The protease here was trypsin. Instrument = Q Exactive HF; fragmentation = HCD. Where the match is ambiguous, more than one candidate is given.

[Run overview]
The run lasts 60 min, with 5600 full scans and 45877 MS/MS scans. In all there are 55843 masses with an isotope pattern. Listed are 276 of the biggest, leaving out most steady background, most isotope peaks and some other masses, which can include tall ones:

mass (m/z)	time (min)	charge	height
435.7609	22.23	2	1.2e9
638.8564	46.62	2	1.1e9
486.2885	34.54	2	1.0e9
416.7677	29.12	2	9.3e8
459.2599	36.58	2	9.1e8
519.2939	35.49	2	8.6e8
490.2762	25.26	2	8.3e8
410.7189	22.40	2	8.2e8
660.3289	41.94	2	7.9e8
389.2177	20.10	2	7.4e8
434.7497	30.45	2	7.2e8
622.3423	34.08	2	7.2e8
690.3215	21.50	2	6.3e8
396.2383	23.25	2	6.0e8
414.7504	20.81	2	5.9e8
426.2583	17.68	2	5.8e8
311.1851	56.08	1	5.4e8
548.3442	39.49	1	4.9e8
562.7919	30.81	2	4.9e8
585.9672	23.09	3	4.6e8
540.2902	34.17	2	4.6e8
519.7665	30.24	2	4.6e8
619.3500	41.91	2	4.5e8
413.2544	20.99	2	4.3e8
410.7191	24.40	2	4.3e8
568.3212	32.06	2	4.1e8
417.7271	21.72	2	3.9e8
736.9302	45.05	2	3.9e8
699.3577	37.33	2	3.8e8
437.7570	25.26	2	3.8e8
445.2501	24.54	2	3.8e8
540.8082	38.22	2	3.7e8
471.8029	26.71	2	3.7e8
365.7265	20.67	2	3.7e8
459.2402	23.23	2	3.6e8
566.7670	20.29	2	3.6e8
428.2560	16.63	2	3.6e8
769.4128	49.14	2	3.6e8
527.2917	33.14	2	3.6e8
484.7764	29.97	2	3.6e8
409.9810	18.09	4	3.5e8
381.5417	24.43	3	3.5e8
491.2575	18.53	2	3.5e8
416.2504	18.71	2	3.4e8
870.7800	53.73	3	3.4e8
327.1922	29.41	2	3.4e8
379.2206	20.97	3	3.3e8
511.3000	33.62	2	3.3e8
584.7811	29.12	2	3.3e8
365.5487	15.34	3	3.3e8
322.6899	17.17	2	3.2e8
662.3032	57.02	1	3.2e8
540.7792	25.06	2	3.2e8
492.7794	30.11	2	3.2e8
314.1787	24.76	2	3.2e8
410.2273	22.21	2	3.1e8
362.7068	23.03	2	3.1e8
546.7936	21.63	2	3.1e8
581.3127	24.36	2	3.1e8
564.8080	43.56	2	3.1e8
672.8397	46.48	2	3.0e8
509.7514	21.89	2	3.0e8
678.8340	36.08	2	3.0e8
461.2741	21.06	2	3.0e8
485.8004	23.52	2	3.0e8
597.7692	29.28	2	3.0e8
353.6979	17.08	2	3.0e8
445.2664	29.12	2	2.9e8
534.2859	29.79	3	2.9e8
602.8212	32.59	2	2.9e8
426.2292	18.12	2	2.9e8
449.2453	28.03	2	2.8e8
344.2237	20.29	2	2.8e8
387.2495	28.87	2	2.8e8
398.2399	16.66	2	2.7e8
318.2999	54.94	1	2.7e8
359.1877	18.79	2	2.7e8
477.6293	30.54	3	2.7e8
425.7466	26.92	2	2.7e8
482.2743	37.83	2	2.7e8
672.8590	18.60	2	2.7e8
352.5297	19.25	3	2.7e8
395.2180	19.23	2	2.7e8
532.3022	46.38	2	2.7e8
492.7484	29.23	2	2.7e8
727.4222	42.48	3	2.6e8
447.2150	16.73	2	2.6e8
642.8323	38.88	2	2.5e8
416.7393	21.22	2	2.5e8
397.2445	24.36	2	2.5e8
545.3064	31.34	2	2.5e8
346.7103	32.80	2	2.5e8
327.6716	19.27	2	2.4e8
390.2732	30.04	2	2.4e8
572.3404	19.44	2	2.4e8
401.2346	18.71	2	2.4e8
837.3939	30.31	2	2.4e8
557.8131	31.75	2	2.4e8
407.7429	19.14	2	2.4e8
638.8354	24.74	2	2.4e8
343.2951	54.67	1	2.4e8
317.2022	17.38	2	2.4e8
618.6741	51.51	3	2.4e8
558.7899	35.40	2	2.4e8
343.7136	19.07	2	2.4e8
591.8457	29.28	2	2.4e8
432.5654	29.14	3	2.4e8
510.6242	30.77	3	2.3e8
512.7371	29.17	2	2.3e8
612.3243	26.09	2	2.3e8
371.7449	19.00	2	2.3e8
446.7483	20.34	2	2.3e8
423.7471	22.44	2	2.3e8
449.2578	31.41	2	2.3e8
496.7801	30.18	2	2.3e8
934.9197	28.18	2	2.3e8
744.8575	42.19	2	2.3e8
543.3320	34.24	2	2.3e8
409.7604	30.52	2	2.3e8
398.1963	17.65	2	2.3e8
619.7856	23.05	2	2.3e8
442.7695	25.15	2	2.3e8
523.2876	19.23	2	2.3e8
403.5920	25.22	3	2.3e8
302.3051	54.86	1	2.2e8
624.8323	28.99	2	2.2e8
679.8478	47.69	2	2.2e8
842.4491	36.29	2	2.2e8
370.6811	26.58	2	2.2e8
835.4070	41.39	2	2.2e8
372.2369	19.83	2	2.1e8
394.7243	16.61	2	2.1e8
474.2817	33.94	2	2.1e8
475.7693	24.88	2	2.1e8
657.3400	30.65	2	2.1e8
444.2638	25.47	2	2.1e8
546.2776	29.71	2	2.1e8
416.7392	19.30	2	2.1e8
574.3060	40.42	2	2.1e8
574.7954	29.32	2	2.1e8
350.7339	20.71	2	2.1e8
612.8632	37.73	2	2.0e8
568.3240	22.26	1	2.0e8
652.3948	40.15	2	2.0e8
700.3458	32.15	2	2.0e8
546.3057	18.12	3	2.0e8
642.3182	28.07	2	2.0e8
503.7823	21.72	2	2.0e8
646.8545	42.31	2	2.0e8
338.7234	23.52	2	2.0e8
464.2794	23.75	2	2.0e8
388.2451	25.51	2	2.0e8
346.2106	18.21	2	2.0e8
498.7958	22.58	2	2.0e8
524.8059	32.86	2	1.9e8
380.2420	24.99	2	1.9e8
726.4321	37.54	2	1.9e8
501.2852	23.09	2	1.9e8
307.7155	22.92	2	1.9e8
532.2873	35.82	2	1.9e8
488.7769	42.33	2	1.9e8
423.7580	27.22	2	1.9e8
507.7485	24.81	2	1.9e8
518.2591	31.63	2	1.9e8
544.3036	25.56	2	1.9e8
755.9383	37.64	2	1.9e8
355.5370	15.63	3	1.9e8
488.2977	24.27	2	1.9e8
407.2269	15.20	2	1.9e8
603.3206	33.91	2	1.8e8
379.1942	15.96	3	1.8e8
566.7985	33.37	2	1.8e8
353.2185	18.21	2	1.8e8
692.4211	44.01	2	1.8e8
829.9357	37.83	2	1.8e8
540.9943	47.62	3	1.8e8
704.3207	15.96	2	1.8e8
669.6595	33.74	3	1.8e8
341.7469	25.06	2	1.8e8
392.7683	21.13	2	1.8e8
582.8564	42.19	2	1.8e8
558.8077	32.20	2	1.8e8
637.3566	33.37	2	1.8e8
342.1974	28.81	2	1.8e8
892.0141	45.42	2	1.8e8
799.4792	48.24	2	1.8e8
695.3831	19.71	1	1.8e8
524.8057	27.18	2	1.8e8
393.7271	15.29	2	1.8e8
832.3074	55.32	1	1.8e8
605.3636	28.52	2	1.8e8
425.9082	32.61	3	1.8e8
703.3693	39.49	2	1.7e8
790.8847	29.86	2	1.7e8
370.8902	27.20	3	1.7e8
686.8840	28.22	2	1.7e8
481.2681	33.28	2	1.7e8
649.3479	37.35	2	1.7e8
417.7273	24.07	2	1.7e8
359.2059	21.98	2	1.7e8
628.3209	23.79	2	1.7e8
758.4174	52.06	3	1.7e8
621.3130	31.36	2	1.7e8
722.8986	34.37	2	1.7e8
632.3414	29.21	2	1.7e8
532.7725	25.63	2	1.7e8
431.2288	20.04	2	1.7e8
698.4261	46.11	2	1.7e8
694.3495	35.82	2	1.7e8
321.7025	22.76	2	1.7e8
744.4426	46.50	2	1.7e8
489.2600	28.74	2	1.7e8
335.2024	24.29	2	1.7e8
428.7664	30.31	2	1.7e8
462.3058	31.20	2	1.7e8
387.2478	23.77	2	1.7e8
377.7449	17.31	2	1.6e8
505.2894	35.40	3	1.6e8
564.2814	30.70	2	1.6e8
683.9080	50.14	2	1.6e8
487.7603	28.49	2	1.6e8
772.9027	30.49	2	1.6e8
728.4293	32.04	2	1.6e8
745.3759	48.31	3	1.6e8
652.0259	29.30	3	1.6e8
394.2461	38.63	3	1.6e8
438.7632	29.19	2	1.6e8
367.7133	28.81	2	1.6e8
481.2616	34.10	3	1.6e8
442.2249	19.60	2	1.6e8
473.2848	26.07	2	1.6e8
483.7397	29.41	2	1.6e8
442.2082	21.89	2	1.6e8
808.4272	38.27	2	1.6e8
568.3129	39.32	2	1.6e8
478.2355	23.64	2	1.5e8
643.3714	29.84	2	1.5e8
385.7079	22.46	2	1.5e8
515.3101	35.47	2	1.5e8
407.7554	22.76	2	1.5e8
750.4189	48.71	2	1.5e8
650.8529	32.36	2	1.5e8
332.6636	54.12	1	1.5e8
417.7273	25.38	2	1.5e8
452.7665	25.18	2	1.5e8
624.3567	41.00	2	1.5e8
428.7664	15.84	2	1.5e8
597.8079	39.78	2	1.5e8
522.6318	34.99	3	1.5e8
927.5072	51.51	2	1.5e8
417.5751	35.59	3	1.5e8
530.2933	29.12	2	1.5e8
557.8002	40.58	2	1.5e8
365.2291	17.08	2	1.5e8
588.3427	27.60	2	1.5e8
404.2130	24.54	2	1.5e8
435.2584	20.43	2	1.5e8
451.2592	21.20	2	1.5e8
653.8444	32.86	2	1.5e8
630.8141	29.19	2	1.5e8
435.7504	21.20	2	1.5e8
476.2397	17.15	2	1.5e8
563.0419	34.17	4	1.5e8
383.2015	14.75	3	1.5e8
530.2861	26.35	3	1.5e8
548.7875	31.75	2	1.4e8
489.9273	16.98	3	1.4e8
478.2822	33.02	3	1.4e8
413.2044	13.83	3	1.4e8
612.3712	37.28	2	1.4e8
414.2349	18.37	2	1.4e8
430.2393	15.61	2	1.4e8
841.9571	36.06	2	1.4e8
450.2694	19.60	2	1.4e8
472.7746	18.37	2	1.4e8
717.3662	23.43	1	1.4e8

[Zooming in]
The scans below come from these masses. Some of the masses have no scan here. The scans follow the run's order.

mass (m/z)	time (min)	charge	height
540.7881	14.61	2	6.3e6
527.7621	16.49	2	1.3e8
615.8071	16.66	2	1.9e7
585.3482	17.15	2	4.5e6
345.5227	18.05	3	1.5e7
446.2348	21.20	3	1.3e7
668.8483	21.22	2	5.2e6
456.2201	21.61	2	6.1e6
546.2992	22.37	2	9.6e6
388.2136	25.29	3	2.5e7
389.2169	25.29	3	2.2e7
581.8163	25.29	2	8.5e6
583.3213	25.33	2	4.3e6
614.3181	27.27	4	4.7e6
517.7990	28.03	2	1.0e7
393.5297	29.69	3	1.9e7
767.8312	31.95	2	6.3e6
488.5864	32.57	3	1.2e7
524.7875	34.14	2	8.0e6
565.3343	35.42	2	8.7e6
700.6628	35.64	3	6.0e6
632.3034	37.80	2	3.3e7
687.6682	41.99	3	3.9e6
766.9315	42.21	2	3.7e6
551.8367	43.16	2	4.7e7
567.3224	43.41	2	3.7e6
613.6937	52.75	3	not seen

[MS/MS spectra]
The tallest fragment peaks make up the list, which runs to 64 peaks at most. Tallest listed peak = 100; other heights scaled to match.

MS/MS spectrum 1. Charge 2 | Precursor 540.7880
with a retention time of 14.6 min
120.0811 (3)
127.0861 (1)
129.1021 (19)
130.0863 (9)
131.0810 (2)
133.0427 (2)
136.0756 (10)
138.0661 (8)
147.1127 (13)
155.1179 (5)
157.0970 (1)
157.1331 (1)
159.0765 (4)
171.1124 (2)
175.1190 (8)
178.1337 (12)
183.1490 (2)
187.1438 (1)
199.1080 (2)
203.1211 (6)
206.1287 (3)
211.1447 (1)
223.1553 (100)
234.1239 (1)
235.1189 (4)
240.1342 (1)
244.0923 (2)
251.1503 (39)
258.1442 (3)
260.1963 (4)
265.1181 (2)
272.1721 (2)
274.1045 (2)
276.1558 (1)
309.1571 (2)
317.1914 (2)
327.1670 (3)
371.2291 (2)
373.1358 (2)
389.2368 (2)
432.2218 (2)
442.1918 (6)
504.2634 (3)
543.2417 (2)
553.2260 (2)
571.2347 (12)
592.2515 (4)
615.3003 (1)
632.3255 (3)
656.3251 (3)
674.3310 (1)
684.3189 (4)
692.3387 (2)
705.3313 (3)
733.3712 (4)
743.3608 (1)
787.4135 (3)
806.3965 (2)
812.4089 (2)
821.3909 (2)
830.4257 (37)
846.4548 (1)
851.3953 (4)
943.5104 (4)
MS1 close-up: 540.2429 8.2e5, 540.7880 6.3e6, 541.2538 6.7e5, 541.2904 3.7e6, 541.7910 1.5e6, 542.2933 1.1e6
Plausible peptides:
#1 HIPTQDEIK, 99%
Peaks accounted for:
* 147.11 = y1+
* 260.20 = y2+
* 389.24 = y3+
* 504.26 = y4+
* 632.33 = y5+
* 733.37 = y6+
* 830.43 = y7+
* 943.51 = y8+
* 251.15 = b2+
* 692.34 = b6+
* 129.10 = y1-H2O+
* 130.09 = y1-NH3+
* 371.23 = y3-H2O+
* 615.30 = y5-NH3+
* 812.41 = y7-H2O+
* 674.33 = b6-H2O+
* 223.16 = a2+
* 171.11 = int(PT-CO)
* 183.15 = int(IP-CO)
* 199.11 = int(PT)
* 211.14 = int(IP)
* 244.09 = int(QD)
* 309.16 = int(PTQ-H2O)
* 327.17 = int(PTQ)
* 373.14 = int(QDE)
* 442.19 = int(PTQD)
* 571.23 = int(PTQDE)
* 684.32 = int(PTQDEI)

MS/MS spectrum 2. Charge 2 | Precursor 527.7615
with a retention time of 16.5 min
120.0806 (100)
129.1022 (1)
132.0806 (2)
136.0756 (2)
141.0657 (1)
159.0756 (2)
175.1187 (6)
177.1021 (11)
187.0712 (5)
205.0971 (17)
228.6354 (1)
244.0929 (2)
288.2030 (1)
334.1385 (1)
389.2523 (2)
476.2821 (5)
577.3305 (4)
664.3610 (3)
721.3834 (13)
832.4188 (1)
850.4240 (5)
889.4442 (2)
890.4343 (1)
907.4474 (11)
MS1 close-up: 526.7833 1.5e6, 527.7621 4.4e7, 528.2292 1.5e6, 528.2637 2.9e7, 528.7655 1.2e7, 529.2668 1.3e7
Plausible peptides:
#1 FGEGSTSTIR, 99%
Peaks accounted for:
* 175.12 = y1+
* 288.20 = y2+
* 389.25 = y3+
* 476.28 = y4+
* 577.33 = y5+
* 664.36 = y6+
* 721.38 = y7+
* 850.42 = y8+
* 907.45 = y9+
* 205.10 = b2+
* 334.14 = b3+
* 832.42 = y8-H2O+
* 889.44 = y9-H2O+
* 177.10 = a2+
* 159.08 = int(GE-CO)
* 187.07 = int(GE)
* 244.09 = int(GEG)
* 120.08 = imm F

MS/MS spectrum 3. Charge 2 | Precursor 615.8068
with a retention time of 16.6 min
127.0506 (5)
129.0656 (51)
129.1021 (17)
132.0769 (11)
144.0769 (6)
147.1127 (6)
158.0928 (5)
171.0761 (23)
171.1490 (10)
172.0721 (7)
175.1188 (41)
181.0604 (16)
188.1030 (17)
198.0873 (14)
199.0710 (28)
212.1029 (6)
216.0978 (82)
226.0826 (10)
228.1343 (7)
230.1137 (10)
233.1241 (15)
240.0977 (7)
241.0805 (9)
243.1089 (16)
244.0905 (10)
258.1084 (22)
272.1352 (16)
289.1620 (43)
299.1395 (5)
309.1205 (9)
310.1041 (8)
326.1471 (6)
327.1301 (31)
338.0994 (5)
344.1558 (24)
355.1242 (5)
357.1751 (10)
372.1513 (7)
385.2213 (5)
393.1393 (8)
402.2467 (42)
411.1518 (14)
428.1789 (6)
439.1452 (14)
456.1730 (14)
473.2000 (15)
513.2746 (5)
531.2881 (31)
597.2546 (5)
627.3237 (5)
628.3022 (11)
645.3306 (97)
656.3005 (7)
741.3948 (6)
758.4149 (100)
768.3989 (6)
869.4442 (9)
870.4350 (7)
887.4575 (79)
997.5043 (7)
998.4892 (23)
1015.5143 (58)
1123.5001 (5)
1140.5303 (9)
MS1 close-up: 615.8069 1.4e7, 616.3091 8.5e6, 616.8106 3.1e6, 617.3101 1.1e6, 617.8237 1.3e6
Plausible peptides:
#1 TNQELNEINR, 99%
Peaks accounted for:
* 175.12 = y1+
* 289.16 = y2+
* 402.25 = y3+
* 531.29 = y4+
* 645.33 = y5+
* 758.41 = y6+
* 887.46 = y7+
* 1015.51 = y8+
* 216.10 = b2+
* 344.16 = b3+
* 473.20 = b4+
* 158.09 = y1-NH3+
* 272.14 = y2-NH3+
* 385.22 = y3-NH3+
* 513.27 = y4-H2O+
* 627.32 = y5-H2O+
* 628.30 = y5-NH3+
* 741.39 = y6-NH3+
* 869.44 = y7-H2O+
* 870.44 = y7-NH3+
* 997.50 = y8-H2O+
* 998.49 = y8-NH3+
* 198.09 = b2-H2O+
* 199.07 = b2-NH3+
* 326.15 = b3-H2O+
* 327.13 = b3-NH3+
* 456.17 = b4-NH3+
* 188.10 = a2+
* 226.08 = int(NE-H2O)
* 228.13 = int(LN)
* 230.11 = int(QE-CO)
* 240.10 = int(QE-H2O)
* 243.11 = int(NQ)
* 244.09 = int(NE)
* 258.11 = int(QE)
* 357.18 = int(ELN)
* 372.15 = int(NQE)

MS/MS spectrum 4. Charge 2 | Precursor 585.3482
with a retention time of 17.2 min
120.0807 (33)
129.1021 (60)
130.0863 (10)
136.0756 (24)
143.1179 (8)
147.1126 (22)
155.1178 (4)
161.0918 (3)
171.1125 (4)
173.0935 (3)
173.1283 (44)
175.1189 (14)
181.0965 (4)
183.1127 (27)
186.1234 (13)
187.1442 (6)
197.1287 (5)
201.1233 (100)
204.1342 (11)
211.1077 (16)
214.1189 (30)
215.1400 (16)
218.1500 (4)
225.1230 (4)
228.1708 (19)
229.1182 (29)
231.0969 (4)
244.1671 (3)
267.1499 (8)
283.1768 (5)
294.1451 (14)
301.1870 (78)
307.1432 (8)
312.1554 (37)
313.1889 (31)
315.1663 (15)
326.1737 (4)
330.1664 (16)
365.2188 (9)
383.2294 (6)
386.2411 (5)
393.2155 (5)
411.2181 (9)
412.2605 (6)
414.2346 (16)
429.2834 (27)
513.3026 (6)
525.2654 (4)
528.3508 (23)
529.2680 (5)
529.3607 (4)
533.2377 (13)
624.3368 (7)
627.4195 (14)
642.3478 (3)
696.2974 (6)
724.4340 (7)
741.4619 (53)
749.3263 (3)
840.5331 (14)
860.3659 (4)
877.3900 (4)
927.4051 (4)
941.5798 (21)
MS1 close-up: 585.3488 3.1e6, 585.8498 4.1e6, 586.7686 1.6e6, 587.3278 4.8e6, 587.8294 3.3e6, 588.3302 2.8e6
Plausible peptides:
#1 ELSVNVVKPGK, 75%
#2 another sequence or form, 25%
Peaks accounted for:
* 147.11 = y1+
* 204.13 = y2+
* 301.19 = y3+
* 429.28 = y4+
* 528.35 = y5+
* 627.42 = y6+
* 741.46 = y7+
* 840.53 = y8+
* 330.17 = b3+
* 642.35 = b6+
* 129.10 = y1-H2O+
* 130.09 = y1-NH3+
* 186.12 = y2-H2O+
* 283.18 = y3-H2O+
* 412.26 = y4-NH3+
* 724.43 = y7-NH3+
* 225.12 = b2-H2O+
* 312.16 = b3-H2O+
* 525.27 = b5-H2O+
* 624.34 = b6-H2O+
* 215.14 = a2+
* 313.19 = int(VNV)
* 414.23 = int(LSVN)

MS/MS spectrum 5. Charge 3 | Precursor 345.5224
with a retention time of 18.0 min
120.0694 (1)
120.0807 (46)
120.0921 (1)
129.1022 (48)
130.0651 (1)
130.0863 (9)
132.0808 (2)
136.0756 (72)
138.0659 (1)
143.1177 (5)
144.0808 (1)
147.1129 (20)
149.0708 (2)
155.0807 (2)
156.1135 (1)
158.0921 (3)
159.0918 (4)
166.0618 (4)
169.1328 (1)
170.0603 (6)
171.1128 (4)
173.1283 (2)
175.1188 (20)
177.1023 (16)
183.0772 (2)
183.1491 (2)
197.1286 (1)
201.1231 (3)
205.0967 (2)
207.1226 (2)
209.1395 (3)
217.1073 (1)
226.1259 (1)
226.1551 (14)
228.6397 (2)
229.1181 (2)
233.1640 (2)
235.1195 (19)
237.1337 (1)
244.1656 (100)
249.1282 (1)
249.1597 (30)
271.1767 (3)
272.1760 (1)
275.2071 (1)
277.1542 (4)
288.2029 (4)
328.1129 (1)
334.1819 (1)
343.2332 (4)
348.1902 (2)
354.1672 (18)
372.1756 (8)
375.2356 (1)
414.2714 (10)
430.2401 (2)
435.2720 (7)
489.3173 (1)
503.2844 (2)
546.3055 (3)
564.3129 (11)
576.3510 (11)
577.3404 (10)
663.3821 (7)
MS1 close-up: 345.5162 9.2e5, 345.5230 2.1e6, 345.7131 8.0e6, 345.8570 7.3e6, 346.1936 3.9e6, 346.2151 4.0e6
Plausible peptides:
#1 HPHVEFLR, 99%
Peaks accounted for:
* 175.12 = y1+
* 288.20 = y2+
* 435.27 = y3+
* 564.31 = y4+
* 663.38 = y5+
* 235.12 = b2+
* 372.18 = b3+
* 158.09 = y1-NH3+
* 271.18 = y2-NH3+
* 546.31 = y4-H2O+
* 217.11 = b2-H2O+
* 354.17 = b3-H2O+
* 207.12 = a2+
* 120.08 = imm F

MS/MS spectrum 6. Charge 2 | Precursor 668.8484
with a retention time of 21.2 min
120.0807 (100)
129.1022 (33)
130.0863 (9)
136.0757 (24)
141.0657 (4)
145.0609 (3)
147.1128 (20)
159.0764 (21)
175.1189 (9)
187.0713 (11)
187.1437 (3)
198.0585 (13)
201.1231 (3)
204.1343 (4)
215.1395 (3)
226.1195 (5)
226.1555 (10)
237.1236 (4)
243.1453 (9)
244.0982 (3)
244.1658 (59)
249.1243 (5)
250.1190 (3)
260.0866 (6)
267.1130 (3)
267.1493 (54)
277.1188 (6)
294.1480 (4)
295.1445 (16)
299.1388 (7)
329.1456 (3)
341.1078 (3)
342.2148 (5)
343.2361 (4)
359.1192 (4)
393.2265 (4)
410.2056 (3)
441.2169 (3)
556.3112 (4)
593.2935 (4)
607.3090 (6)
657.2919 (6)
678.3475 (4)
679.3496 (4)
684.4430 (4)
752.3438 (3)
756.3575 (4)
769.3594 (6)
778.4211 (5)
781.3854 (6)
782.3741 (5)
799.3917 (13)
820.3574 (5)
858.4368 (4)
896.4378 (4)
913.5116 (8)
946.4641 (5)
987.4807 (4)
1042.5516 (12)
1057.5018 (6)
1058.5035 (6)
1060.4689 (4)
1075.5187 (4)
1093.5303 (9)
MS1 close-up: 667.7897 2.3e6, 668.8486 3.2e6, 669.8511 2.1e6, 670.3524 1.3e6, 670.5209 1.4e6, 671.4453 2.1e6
Plausible peptides:
#1 FFENDVNKVPK, 99%
Peaks accounted for:
* 147.11 = y1+
* 244.17 = y2+
* 343.24 = y3+
* 684.44 = y6+
* 913.51 = y8+
* 1042.55 = y9+
* 295.14 = b2+
* 1093.53 = b9+
* 129.10 = y1-H2O+
* 130.09 = y1-NH3+
* 226.16 = y2-H2O+
* 1075.52 = b9-H2O+
* 267.15 = a2+
* 243.15 = int(NK)
* 249.12 = int(FE-CO)
* 277.12 = int(FE)
* 329.15 = int(NDV)
* 341.11 = int(END-H2O)
* 342.21 = int(VNK)
* 359.12 = int(END)
* 120.08 = imm F

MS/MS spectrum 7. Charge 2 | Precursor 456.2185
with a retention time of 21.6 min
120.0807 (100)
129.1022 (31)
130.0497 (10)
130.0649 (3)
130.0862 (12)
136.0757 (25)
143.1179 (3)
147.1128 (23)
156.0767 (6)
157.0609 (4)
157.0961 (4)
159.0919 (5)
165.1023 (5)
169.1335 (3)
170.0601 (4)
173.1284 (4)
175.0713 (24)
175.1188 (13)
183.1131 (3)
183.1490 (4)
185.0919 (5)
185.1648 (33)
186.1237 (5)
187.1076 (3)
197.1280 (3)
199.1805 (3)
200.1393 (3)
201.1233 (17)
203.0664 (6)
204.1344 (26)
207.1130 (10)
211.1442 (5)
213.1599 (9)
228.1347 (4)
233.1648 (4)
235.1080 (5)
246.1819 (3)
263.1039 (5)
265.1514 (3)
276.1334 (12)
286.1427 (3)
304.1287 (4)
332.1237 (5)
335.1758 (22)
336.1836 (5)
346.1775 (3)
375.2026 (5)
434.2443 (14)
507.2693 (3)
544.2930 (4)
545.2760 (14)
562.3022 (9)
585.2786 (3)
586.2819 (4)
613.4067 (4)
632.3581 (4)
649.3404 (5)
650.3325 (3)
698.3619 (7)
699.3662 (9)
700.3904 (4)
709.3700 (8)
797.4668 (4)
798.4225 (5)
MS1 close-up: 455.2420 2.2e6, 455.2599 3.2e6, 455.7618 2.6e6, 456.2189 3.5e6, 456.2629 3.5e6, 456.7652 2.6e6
Plausible peptides:
#1 DSFQVMGK, 99%
Peaks accounted for:
* 147.11 = y1+
* 204.13 = y2+
* 335.18 = y3+
* 434.24 = y4+
* 562.30 = y5+
* 709.37 = y6+
* 203.07 = b2+
* 129.10 = y1-H2O+
* 130.09 = y1-NH3+
* 186.12 = y2-H2O+
* 187.11 = y2-NH3+
* 545.28 = y5-NH3+
* 332.12 = b3-H2O+
* 175.07 = a2+
* 200.14 = int(QV-CO)
* 207.11 = int(SF-CO)
* 228.13 = int(QV)
* 235.11 = int(SF)
* 276.13 = int(FQ)
* 375.20 = int(FQV)
* 120.08 = imm F

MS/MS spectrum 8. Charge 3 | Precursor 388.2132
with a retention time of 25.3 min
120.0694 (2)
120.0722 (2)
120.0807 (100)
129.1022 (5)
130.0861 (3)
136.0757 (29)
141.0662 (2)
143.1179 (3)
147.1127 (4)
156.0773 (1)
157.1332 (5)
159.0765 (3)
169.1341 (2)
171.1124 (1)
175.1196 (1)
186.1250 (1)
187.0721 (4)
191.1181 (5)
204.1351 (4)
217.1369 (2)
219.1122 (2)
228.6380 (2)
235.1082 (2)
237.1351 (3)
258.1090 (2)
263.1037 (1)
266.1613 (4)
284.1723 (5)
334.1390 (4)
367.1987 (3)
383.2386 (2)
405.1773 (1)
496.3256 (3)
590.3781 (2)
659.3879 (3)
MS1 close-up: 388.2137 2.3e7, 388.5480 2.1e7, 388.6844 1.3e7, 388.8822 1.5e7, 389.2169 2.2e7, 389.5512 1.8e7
Plausible peptides:
#1 FADAVYLVHK, 99%
Peaks accounted for:
* 147.11 = y1+
* 284.17 = y2+
* 383.24 = y3+
* 496.33 = y4+
* 659.39 = y5+
* 219.11 = b2+
* 334.14 = b3+
* 405.18 = b4+
* 129.10 = y1-H2O+
* 130.09 = y1-NH3+
* 266.16 = y2-H2O+
* 191.12 = a2+
* 143.12 = int(AV-CO)
* 159.08 = int(AD-CO)
* 171.11 = int(AV)
* 187.07 = int(AD)
* 237.14 = int(VH)
* 258.11 = int(ADA)
* 120.08 = imm F
* 136.08 = imm Y

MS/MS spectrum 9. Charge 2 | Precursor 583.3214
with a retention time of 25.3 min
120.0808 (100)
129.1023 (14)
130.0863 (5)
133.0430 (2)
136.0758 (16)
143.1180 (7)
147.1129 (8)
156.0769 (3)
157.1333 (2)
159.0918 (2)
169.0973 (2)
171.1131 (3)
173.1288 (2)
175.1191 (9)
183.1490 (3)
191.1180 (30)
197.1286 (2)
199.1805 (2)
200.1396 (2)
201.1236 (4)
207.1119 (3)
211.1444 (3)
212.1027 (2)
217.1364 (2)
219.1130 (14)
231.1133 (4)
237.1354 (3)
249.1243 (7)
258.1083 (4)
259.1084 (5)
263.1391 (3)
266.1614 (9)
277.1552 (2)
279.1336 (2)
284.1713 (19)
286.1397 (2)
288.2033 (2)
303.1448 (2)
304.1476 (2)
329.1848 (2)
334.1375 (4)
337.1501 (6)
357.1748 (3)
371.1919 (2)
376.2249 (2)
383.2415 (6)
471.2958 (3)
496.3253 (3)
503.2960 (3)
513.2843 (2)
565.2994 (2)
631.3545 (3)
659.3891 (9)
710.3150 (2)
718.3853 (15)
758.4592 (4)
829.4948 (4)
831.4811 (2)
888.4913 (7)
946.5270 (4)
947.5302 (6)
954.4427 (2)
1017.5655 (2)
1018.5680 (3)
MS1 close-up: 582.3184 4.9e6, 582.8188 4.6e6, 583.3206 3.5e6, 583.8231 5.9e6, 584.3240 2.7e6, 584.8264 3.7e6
Plausible peptides:
#1 FADAVYLVHK as its M+3 isotope, 99%
Peaks accounted for:
* 147.11 = y1+
* 284.17 = y2+
* 383.24 = y3+
* 496.33 = y4+
* 659.39 = y5+
* 758.46 = y6+
* 829.49 = y7+
* 219.11 = b2+
* 334.14 = b3+
* 129.10 = y1-H2O+
* 130.09 = y1-NH3+
* 266.16 = y2-H2O+
* 191.12 = a2+
* 143.12 = int(AV-CO)
* 171.11 = int(AV)
* 237.14 = int(VH)
* 258.11 = int(ADA)
* 263.14 = int(VY)
* 277.16 = int(YL)
* 286.14 = int(DAV)
* 357.17 = int(ADAV)
* 376.22 = int(VYL)
* 513.28 = int(YLVH)
* 120.08 = imm F
* 136.08 = imm Y

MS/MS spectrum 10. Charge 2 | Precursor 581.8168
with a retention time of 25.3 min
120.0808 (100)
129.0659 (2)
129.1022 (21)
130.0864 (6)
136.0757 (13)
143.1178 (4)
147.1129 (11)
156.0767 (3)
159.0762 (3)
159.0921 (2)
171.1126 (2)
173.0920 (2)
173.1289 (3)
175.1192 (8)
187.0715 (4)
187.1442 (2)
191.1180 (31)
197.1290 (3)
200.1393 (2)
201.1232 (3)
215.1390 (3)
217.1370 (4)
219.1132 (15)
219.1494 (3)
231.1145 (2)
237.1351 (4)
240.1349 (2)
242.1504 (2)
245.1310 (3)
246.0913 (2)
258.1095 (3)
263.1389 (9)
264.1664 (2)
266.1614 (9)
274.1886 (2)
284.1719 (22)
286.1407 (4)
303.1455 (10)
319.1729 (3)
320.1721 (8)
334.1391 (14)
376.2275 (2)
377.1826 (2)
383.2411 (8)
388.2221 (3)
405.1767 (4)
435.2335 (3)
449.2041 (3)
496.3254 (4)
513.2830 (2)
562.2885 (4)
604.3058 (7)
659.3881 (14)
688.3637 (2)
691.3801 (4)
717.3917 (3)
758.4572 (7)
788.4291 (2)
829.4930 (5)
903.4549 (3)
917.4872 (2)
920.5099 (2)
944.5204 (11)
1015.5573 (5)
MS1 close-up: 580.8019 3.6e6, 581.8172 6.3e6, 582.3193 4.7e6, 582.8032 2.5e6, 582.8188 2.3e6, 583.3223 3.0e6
The same neutral mass as scan 8, at another charge and at about the same time. The peaks in common include scan 8's b2+, b3+, b4+, y1+, y2+, y3+, y4+ and y5+.
Plausible peptides:
#1 FADAVYLVHK, 99%
Peaks accounted for:
* 147.11 = y1+
* 284.17 = y2+
* 383.24 = y3+
* 496.33 = y4+
* 659.39 = y5+
* 758.46 = y6+
* 829.49 = y7+
* 944.52 = y8+
* 1015.56 = y9+
* 219.11 = b2+
* 334.14 = b3+
* 405.18 = b4+
* 129.10 = y1-H2O+
* 130.09 = y1-NH3+
* 266.16 = y2-H2O+
* 191.12 = a2+
* 377.18 = a4+
* 143.12 = int(AV-CO)
* 159.08 = int(AD-CO)
* 171.11 = int(AV)
* 187.07 = int(AD)
* 237.14 = int(VH)
* 258.11 = int(ADA)
* 263.14 = int(VY)
* 286.14 = int(DAV)
* 449.20 = int(DAVY)
* 513.28 = int(YLVH)
* 120.08 = imm F
* 136.08 = imm Y

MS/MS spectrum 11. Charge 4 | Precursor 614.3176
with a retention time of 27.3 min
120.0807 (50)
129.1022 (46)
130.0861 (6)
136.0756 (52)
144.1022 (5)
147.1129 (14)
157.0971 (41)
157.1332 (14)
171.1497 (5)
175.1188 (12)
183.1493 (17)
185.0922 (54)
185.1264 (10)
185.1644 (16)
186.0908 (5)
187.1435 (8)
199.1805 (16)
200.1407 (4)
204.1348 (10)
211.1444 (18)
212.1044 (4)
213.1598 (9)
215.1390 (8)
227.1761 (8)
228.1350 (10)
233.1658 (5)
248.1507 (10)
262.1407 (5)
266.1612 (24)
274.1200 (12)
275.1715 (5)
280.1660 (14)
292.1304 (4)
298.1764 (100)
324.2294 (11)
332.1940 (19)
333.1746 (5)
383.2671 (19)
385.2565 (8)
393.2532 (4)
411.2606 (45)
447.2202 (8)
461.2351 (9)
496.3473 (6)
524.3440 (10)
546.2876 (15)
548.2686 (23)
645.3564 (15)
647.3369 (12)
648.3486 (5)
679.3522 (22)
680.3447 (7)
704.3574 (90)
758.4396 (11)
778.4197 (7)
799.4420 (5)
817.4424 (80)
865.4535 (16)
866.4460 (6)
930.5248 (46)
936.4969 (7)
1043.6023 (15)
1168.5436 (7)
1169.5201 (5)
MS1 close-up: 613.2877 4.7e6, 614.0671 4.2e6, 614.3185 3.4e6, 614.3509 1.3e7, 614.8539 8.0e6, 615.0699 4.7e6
Plausible peptides:
#1 HKPTFTPHVDTGDYVIVVNADK as its M+1 isotope, 90%
Peaks accounted for:
* 147.11 = y1+
* 262.14 = y2+
* 333.17 = y3+
* 447.22 = y4+
* 546.29 = y5+
* 645.36 = y6+
* 758.44 = y7+
* 647.34 = y12++
* 266.16 = b2+
* 129.10 = y1-H2O+
* 130.09 = y1-NH3+
* 248.15 = b2-H2O+
* 120.08 = imm F
* 136.08 = imm Y

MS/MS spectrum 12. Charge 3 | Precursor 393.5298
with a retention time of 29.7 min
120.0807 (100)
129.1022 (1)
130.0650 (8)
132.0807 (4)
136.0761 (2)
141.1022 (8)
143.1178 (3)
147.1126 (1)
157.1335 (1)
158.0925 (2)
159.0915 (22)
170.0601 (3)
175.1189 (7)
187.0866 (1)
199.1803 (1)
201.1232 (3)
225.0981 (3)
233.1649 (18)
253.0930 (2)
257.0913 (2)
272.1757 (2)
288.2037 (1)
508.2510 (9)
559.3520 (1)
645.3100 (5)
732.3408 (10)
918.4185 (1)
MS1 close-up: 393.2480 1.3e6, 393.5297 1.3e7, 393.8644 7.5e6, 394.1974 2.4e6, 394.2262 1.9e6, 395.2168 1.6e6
Plausible peptides:
#1 FIWSHDAFR, 99%
Peaks accounted for:
* 175.12 = y1+
* 508.25 = y4+
* 645.31 = y5+
* 732.34 = y6+
* 918.42 = y7+
* 158.09 = y1-NH3+
* 233.16 = a2+
* 225.10 = int(SH)
* 253.09 = int(HD)
* 120.08 = imm F
* 159.09 = imm W

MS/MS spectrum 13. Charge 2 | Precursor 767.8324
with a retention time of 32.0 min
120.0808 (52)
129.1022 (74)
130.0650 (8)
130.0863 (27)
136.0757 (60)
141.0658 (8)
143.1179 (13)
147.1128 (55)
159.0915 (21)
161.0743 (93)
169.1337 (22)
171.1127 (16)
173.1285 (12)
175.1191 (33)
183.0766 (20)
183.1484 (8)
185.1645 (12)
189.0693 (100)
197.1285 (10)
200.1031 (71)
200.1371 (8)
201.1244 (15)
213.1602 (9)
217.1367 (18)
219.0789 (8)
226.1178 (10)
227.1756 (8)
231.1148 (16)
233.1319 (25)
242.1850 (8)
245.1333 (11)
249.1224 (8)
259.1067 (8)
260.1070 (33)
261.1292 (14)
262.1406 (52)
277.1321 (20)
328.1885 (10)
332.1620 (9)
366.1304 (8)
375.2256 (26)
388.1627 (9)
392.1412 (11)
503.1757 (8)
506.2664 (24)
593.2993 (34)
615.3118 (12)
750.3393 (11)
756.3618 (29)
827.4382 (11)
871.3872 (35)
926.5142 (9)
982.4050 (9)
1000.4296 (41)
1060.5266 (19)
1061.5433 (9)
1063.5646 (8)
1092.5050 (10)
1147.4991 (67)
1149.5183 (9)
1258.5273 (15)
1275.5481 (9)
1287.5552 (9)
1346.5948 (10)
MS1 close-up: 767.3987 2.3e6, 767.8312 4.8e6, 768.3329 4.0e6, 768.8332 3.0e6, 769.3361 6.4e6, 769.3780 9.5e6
Plausible peptides:
#1 GMAQFEDYSMIDK, 99%
Peaks accounted for:
* 147.11 = y1+
* 262.14 = y2+
* 375.23 = y3+
* 506.27 = y4+
* 593.30 = y5+
* 756.36 = y6+
* 871.39 = y7+
* 1000.43 = y8+
* 1147.50 = y9+
* 1275.55 = y10+
* 1346.59 = y11+
* 189.07 = b2+
* 260.11 = b3+
* 388.16 = b4+
* 129.10 = y1-H2O+
* 130.09 = y1-NH3+
* 1258.53 = y10-NH3+
* 161.07 = a2+
* 200.10 = int(AQ)
* 217.14 = int(MI-CO)
* 219.08 = int(SM)
* 245.13 = int(MI)
* 332.16 = int(SMI)
* 366.13 = int(DYS)
* 120.08 = imm F
* 136.08 = imm Y

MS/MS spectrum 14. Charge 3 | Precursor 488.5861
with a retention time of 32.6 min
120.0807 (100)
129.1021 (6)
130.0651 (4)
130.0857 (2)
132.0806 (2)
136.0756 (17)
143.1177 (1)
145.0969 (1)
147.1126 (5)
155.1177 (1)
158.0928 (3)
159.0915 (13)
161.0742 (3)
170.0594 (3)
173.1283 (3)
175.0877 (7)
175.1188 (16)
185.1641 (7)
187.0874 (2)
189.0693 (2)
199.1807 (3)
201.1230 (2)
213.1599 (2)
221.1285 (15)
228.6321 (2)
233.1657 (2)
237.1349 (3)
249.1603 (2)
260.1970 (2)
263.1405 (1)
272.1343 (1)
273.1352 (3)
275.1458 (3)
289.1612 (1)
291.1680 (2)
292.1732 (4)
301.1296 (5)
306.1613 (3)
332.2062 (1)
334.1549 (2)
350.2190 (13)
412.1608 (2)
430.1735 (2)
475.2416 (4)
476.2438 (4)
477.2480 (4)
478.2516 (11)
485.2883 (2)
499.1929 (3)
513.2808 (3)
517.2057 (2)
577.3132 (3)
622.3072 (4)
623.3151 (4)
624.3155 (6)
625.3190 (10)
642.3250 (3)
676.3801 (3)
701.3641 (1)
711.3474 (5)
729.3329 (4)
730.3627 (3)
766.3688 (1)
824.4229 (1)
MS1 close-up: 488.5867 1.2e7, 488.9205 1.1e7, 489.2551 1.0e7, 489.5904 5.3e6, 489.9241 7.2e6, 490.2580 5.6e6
Plausible peptides:
#1 LVHYESIFWNR, 99%
Peaks accounted for:
* 175.12 = y1+
* 289.16 = y2+
* 475.24 = y3+
* 622.31 = y4+
* 213.16 = b2+
* 350.22 = b3+
* 513.28 = b4+
* 642.33 = b5+
* 158.09 = y1-NH3+
* 272.13 = y2-NH3+
* 332.21 = b3-H2O+
* 624.32 = b5-H2O+
* 711.35 = b6-H2O+
* 824.42 = b7-H2O+
* 185.16 = a2+
* 485.29 = a4+
* 173.13 = int(SI-CO)
* 201.12 = int(SI)
* 237.13 = int(VH)
* 273.14 = int(HY-CO)
* 301.13 = int(HY)
* 306.16 = int(FW-CO)
* 334.15 = int(FW)
* 412.16 = int(HYE-H2O)
* 430.17 = int(HYE)
* 517.21 = int(HYES)
* 120.08 = imm F
* 136.08 = imm Y
* 159.09 = imm W

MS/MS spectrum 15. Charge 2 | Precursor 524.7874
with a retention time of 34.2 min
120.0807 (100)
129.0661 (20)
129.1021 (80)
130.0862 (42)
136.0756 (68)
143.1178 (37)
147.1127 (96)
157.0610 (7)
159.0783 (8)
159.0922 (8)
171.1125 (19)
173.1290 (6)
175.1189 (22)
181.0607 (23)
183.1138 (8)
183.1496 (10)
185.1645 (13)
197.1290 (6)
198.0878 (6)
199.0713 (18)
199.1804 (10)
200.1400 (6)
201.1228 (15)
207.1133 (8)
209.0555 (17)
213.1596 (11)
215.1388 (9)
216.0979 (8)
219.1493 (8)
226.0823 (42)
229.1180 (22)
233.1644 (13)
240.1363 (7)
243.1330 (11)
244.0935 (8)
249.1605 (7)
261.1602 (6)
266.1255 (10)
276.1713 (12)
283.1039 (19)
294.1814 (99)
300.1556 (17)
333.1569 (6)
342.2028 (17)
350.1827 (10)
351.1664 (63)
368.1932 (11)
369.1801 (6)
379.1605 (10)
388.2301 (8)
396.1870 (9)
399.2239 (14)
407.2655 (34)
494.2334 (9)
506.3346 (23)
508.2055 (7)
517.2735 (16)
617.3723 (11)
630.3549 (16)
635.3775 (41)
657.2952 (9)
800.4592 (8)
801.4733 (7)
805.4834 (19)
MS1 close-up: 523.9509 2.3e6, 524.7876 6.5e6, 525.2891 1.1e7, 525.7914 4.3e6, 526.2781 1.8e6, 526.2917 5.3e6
Plausible peptides:
#1 ENGLEVIFK, 99%
Peaks accounted for:
* 147.11 = y1+
* 294.18 = y2+
* 407.27 = y3+
* 506.33 = y4+
* 635.38 = y5+
* 805.48 = y7+
* 244.09 = b2+
* 129.10 = y1-H2O+
* 130.09 = y1-NH3+
* 276.17 = y2-H2O+
* 617.37 = y5-H2O+
* 226.08 = b2-H2O+
* 283.10 = b3-H2O+
* 396.19 = b4-H2O+
* 216.10 = a2+
* 143.12 = int(GL-CO)
* 171.11 = int(GL)
* 185.16 = int(VI-CO)
* 201.12 = int(EV-CO)
* 213.16 = int(VI)
* 215.14 = int(LE-CO)
* 229.12 = int(EV)
* 233.16 = int(IF-CO)
* 243.13 = int(LE)
* 261.16 = int(IF)
* 300.16 = int(GLE)
* 342.20 = int(LEV)
* 399.22 = int(GLEV)
* 120.08 = imm F
Probable second peptide in the scan: HQVEYLGLLENVR (3+), giving y1+ 175.12, b2+ 266.13, y3+ 388.23, b4+ 494.23, y4+ 517.27, y5+ 630.35, y7+ 800.46

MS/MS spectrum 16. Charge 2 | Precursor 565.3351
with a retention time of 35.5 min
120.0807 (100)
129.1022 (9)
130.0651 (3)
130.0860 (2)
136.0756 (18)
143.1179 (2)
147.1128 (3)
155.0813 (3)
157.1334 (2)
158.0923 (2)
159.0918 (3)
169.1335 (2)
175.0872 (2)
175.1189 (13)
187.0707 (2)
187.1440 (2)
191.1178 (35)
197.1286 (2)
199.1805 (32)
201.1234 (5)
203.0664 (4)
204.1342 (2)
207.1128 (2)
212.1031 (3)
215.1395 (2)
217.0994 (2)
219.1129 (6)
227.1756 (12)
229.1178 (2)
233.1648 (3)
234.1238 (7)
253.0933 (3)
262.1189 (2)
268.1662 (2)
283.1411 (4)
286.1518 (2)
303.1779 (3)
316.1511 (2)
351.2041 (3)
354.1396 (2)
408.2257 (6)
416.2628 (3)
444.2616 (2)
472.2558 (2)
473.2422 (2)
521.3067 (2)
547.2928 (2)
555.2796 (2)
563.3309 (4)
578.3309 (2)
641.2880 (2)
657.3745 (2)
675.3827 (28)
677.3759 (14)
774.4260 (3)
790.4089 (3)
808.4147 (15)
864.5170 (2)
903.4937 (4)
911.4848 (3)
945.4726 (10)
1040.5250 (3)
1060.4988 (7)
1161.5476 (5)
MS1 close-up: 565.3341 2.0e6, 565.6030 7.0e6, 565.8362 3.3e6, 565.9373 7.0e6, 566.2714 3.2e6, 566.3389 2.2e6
Plausible peptides:
#1 IILDPGIGFGK, 99%
Peaks accounted for:
* 147.11 = y1+
* 204.13 = y2+
* 351.20 = y3+
* 408.23 = y4+
* 521.31 = y5+
* 578.33 = y6+
* 675.38 = y7+
* 790.41 = y8+
* 903.49 = y9+
* 227.18 = b2+
* 129.10 = y1-H2O+
* 130.09 = y1-NH3+
* 199.18 = a2+
* 155.08 = int(PG)
* 201.12 = int(LD-CO)
* 229.12 = int(LD)
* 262.12 = int(GFG)
* 268.17 = int(PGI)
* 472.26 = int(PGIGF)
* 120.08 = imm F

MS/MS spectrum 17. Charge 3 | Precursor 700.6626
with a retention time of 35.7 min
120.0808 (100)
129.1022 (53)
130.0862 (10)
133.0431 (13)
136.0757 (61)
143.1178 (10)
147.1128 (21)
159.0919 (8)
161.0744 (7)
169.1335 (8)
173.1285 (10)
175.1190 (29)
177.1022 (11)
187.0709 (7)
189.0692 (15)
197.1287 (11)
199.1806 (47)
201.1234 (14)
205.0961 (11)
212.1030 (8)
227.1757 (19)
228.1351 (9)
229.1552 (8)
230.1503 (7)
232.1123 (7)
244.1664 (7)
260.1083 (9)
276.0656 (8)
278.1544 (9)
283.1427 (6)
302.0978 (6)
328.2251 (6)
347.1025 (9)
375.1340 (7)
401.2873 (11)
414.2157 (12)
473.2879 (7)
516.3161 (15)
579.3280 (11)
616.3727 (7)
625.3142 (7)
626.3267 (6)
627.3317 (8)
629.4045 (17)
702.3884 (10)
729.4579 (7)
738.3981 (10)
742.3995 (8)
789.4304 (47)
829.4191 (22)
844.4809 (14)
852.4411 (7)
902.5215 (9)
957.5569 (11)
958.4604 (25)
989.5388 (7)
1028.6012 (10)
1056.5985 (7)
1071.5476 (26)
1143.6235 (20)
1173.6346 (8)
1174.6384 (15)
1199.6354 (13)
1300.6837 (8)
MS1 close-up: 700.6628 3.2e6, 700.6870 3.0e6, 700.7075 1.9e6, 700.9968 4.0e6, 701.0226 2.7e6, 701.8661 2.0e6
Plausible peptides:
#1 MGFGEDYTKLESYYIQR, 99%
Peaks accounted for:
* 175.12 = y1+
* 579.33 = y4+
* 742.40 = y5+
* 829.42 = y6+
* 958.46 = y7+
* 1071.55 = y8+
* 1199.64 = y9+
* 1300.68 = y10+
* 189.07 = b2+
* 161.07 = a2+
* 302.10 = int(GED)
* 120.08 = imm F
* 136.08 = imm Y

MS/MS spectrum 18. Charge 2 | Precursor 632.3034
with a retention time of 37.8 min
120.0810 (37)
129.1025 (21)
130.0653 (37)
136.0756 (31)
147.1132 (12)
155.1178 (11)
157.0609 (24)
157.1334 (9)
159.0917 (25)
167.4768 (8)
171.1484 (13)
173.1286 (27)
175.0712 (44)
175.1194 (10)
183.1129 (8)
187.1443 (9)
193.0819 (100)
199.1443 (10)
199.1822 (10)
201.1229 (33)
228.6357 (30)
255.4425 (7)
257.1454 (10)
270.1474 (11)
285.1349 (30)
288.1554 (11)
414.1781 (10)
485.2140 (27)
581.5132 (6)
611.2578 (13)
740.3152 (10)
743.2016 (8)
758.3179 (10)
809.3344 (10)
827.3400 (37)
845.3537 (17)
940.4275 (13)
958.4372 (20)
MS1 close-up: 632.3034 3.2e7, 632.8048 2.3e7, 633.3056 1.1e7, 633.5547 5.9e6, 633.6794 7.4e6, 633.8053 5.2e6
Plausible peptides:
#1 HFEAWSSLLSS, 99%
Peaks accounted for:
* 193.08 = y2+
* 285.13 = b2+
* 414.18 = b3+
* 485.21 = b4+
* 758.32 = b6+
* 845.35 = b7+
* 958.44 = b8+
* 175.07 = y2-H2O+
* 288.16 = y3-H2O+
* 740.32 = b6-H2O+
* 827.34 = b7-H2O+
* 940.43 = b8-H2O+
* 173.13 = int(SL-CO)
* 183.11 = int(SL-H2O)
* 201.12 = int(SL)
* 120.08 = imm F
* 159.09 = imm W

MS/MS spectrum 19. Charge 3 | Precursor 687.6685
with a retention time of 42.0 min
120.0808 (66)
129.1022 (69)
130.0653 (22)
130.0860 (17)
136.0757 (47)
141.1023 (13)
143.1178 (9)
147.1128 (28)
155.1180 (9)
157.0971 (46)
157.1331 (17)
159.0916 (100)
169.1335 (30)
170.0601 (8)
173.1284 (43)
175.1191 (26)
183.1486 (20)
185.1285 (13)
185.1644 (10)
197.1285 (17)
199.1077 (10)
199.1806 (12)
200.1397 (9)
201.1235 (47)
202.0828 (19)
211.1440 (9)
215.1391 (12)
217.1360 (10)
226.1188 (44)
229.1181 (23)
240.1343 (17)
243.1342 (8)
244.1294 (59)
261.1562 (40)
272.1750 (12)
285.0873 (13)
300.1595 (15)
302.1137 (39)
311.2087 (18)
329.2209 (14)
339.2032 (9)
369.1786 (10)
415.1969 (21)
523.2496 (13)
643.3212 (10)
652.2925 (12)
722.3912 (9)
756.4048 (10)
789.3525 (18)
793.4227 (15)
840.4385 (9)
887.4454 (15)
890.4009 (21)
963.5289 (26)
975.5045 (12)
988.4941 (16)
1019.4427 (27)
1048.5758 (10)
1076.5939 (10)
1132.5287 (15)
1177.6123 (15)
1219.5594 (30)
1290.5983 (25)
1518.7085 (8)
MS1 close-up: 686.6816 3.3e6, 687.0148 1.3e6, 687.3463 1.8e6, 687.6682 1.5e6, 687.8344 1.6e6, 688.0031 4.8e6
Plausible peptides:
#1 VGSLWDLASIETHEFDNK, 99%
Peaks accounted for:
* 147.11 = y1+
* 261.16 = y2+
* 523.25 = y4+
* 652.29 = y5+
* 789.35 = y6+
* 890.40 = y7+
* 1019.44 = y8+
* 1132.53 = y9+
* 1219.56 = y10+
* 1290.60 = y11+
* 1518.71 = y13+
* 157.10 = b2+
* 244.13 = b3+
* 130.09 = y1-NH3+
* 226.12 = b3-H2O+
* 339.20 = b4-H2O+
* 129.10 = a2+
* 157.13 = int(LA-CO)
* 173.13 = int(SL-CO)
* 185.13 = int(LA)
* 201.12 = int(SL)
* 215.14 = int(IE-CO)
* 229.12 = int(DL)
* 243.13 = int(IE)
* 302.11 = int(WD)
* 415.20 = int(LWD)
* 120.08 = imm F
* 159.09 = imm W

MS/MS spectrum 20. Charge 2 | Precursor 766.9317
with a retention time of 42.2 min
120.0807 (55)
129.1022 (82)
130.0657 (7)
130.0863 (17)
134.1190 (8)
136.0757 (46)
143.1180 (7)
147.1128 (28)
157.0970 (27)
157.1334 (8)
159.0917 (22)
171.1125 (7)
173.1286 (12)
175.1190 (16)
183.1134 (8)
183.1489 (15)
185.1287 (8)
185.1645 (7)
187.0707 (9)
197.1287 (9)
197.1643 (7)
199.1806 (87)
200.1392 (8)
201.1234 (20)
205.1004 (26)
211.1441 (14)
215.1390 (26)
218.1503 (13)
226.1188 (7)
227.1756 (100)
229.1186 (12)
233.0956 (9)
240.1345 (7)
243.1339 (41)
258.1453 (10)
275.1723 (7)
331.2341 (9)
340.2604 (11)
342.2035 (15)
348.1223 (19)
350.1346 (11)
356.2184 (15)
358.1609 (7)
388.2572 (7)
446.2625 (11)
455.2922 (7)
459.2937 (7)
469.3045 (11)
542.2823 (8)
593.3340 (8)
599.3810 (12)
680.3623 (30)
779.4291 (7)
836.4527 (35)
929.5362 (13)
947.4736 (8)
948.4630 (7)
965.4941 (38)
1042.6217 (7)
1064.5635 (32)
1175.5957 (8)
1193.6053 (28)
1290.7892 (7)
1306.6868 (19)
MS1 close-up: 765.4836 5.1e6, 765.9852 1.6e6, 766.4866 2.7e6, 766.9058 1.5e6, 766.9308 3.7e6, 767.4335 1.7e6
Plausible peptides:
#1 ILIEVEGVSFDIAK, 99%
Peaks accounted for:
* 147.11 = y1+
* 218.15 = y2+
* 331.23 = y3+
* 446.26 = y4+
* 593.33 = y5+
* 680.36 = y6+
* 779.43 = y7+
* 836.45 = y8+
* 965.49 = y9+
* 1064.56 = y10+
* 1193.61 = y11+
* 1306.69 = y12+
* 227.18 = b2+
* 340.26 = b3+
* 469.30 = b4+
* 129.10 = y1-H2O+
* 130.09 = y1-NH3+
* 200.14 = y2-H2O+
* 201.12 = y2-NH3+
* 948.46 = y9-NH3+
* 1175.60 = y11-H2O+
* 199.18 = a2+
* 157.10 = int(GV)
* 157.13 = int(IA-CO)
* 185.13 = int(IA)
* 187.07 = int(EG)
* 215.14 = int(IE-CO)
* 229.12 = int(EV)
* 243.13 = int(IE)
* 342.20 = int(IEV)
* 350.13 = int(SFD)
* 356.22 = int(LIE)
* 358.16 = int(EVE)
* 120.08 = imm F

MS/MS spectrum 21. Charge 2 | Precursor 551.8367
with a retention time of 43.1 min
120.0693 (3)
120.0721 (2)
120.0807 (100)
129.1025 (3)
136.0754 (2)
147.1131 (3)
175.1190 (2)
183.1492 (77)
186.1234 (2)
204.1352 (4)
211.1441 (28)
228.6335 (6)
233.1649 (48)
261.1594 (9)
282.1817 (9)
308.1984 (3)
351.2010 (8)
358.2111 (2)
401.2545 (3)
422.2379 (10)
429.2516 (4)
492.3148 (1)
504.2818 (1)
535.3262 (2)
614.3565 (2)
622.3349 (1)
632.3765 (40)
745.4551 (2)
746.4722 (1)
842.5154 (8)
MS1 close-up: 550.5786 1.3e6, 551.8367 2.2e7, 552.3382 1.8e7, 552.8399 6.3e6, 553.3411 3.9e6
Plausible peptides:
#1 FLPIPIAFGK, 99%
Peaks accounted for:
* 147.11 = y1+
* 204.14 = y2+
* 351.20 = y3+
* 422.24 = y4+
* 535.33 = y5+
* 632.38 = y6+
* 745.46 = y7+
* 842.52 = y8+
* 261.16 = b2+
* 358.21 = b3+
* 129.10 = y1-H2O+
* 186.12 = y2-H2O+
* 233.16 = a2+
* 183.15 = int(LP-CO)
* 211.14 = int(LP)
* 282.18 = int(PIA)
* 308.20 = int(PIP)
* 429.25 = int(PIAF)
* 492.31 = int(PIPIA)
* 120.08 = imm F

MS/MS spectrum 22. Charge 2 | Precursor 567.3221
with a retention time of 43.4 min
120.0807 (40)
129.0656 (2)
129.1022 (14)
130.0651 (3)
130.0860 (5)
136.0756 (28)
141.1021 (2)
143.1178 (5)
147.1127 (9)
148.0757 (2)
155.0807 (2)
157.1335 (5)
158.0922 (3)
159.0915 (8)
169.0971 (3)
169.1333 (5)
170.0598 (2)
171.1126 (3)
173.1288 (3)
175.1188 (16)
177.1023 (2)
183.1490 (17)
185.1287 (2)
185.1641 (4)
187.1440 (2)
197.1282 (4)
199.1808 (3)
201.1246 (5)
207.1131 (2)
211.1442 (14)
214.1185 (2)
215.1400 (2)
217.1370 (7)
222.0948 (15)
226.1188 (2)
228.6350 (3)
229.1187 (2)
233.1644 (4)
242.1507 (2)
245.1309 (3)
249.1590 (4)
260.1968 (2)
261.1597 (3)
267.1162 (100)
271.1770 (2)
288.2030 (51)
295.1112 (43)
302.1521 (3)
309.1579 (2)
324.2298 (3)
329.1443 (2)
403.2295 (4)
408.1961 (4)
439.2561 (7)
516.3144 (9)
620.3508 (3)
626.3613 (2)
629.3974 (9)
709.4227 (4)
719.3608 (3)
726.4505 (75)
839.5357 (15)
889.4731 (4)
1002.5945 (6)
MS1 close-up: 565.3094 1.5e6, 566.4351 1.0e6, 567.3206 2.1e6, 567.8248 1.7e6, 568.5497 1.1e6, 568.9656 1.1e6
Plausible peptides:
#1 MYLPLIDLR, 50%
#2 MYLPILDLR, 50%
Leucine and isoleucine cannot be told apart here.
Peaks accounted for under the best match:
* 175.12 = y1+
* 288.20 = y2+
* 403.23 = y3+
* 516.31 = y4+
* 629.40 = y5+
* 726.45 = y6+
* 839.54 = y7+
* 1002.59 = y8+
* 295.11 = b2+
* 408.20 = b3+
* 158.09 = y1-NH3+
* 271.18 = y2-NH3+
* 709.42 = y6-NH3+
* 267.12 = a2+
* 183.15 = int(LP-CO)
* 201.12 = int(ID-CO)
* 211.14 = int(LP)
* 229.12 = int(ID)
* 324.23 = int(LPL)
* 439.26 = int(PLID)
* 136.08 = imm Y

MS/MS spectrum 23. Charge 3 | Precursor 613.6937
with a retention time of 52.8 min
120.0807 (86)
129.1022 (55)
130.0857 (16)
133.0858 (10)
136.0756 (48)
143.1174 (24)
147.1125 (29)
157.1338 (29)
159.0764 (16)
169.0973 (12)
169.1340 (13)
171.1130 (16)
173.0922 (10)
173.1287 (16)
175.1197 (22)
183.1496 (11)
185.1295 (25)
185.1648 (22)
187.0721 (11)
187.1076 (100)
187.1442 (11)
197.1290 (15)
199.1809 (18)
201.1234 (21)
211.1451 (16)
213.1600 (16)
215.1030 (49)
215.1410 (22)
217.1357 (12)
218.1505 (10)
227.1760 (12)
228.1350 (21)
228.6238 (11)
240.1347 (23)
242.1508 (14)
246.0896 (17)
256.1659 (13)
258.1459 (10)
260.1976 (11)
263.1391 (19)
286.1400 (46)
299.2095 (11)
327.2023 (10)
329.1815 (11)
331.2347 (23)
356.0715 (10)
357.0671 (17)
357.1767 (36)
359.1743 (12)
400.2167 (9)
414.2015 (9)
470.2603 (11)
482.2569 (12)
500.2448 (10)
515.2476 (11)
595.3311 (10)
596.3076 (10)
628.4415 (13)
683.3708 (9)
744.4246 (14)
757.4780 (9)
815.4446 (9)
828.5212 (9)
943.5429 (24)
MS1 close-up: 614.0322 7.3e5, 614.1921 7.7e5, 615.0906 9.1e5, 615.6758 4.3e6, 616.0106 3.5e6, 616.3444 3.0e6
Plausible peptides:
#1 DVAAIVGGLVDAEALIALK as its M+1 isotope, 99%
Peaks accounted for:
* 147.11 = y1+
* 260.20 = y2+
* 331.23 = y3+
* 628.44 = y6+
* 757.48 = y7+
* 828.52 = y8+
* 943.54 = y9+
* 215.10 = b2+
* 286.14 = b3+
* 357.18 = b4+
* 470.26 = b5+
* 683.37 = b8+
* 129.10 = y1-H2O+
* 130.09 = y1-NH3+
* 187.11 = a2+
* 258.15 = a3+
* 329.18 = a4+
* 228.14 = int(GGL)
* 242.15 = int(VAA)
* 256.17 = int(AAI)
* 327.20 = int(IVGG)

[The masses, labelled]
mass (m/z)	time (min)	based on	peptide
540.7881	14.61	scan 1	HIPTQDEIK
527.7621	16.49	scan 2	FGEGSTSTIR
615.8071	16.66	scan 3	TNQELNEINR
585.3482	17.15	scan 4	ELSVNVVKPGK (uncertain)
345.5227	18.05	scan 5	HPHVEFLR
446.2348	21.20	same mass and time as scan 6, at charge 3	FFENDVNKVPK
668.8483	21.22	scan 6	FFENDVNKVPK
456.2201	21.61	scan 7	DSFQVMGK
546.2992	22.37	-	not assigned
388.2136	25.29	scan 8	FADAVYLVHK
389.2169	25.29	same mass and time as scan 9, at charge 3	FADAVYLVHK as its M+3 isotope
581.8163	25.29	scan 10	FADAVYLVHK
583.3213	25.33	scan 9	FADAVYLVHK as its M+3 isotope
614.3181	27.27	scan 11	HKPTFTPHVDTGDYVIVVNADK as its M+1 isotope
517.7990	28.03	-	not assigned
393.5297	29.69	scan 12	FIWSHDAFR
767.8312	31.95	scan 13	GMAQFEDYSMIDK
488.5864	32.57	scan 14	LVHYESIFWNR
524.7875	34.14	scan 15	ENGLEVIFK
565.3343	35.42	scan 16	IILDPGIGFGK
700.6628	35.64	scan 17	MGFGEDYTKLESYYIQR
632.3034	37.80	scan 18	HFEAWSSLLSS
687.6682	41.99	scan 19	VGSLWDLASIETHEFDNK
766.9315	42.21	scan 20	ILIEVEGVSFDIAK
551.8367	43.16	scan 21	FLPIPIAFGK
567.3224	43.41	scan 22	MYLPLIDLR (I or L uncertain)
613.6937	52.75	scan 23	DVAAIVGGLVDAEALIALK as its M+1 isotope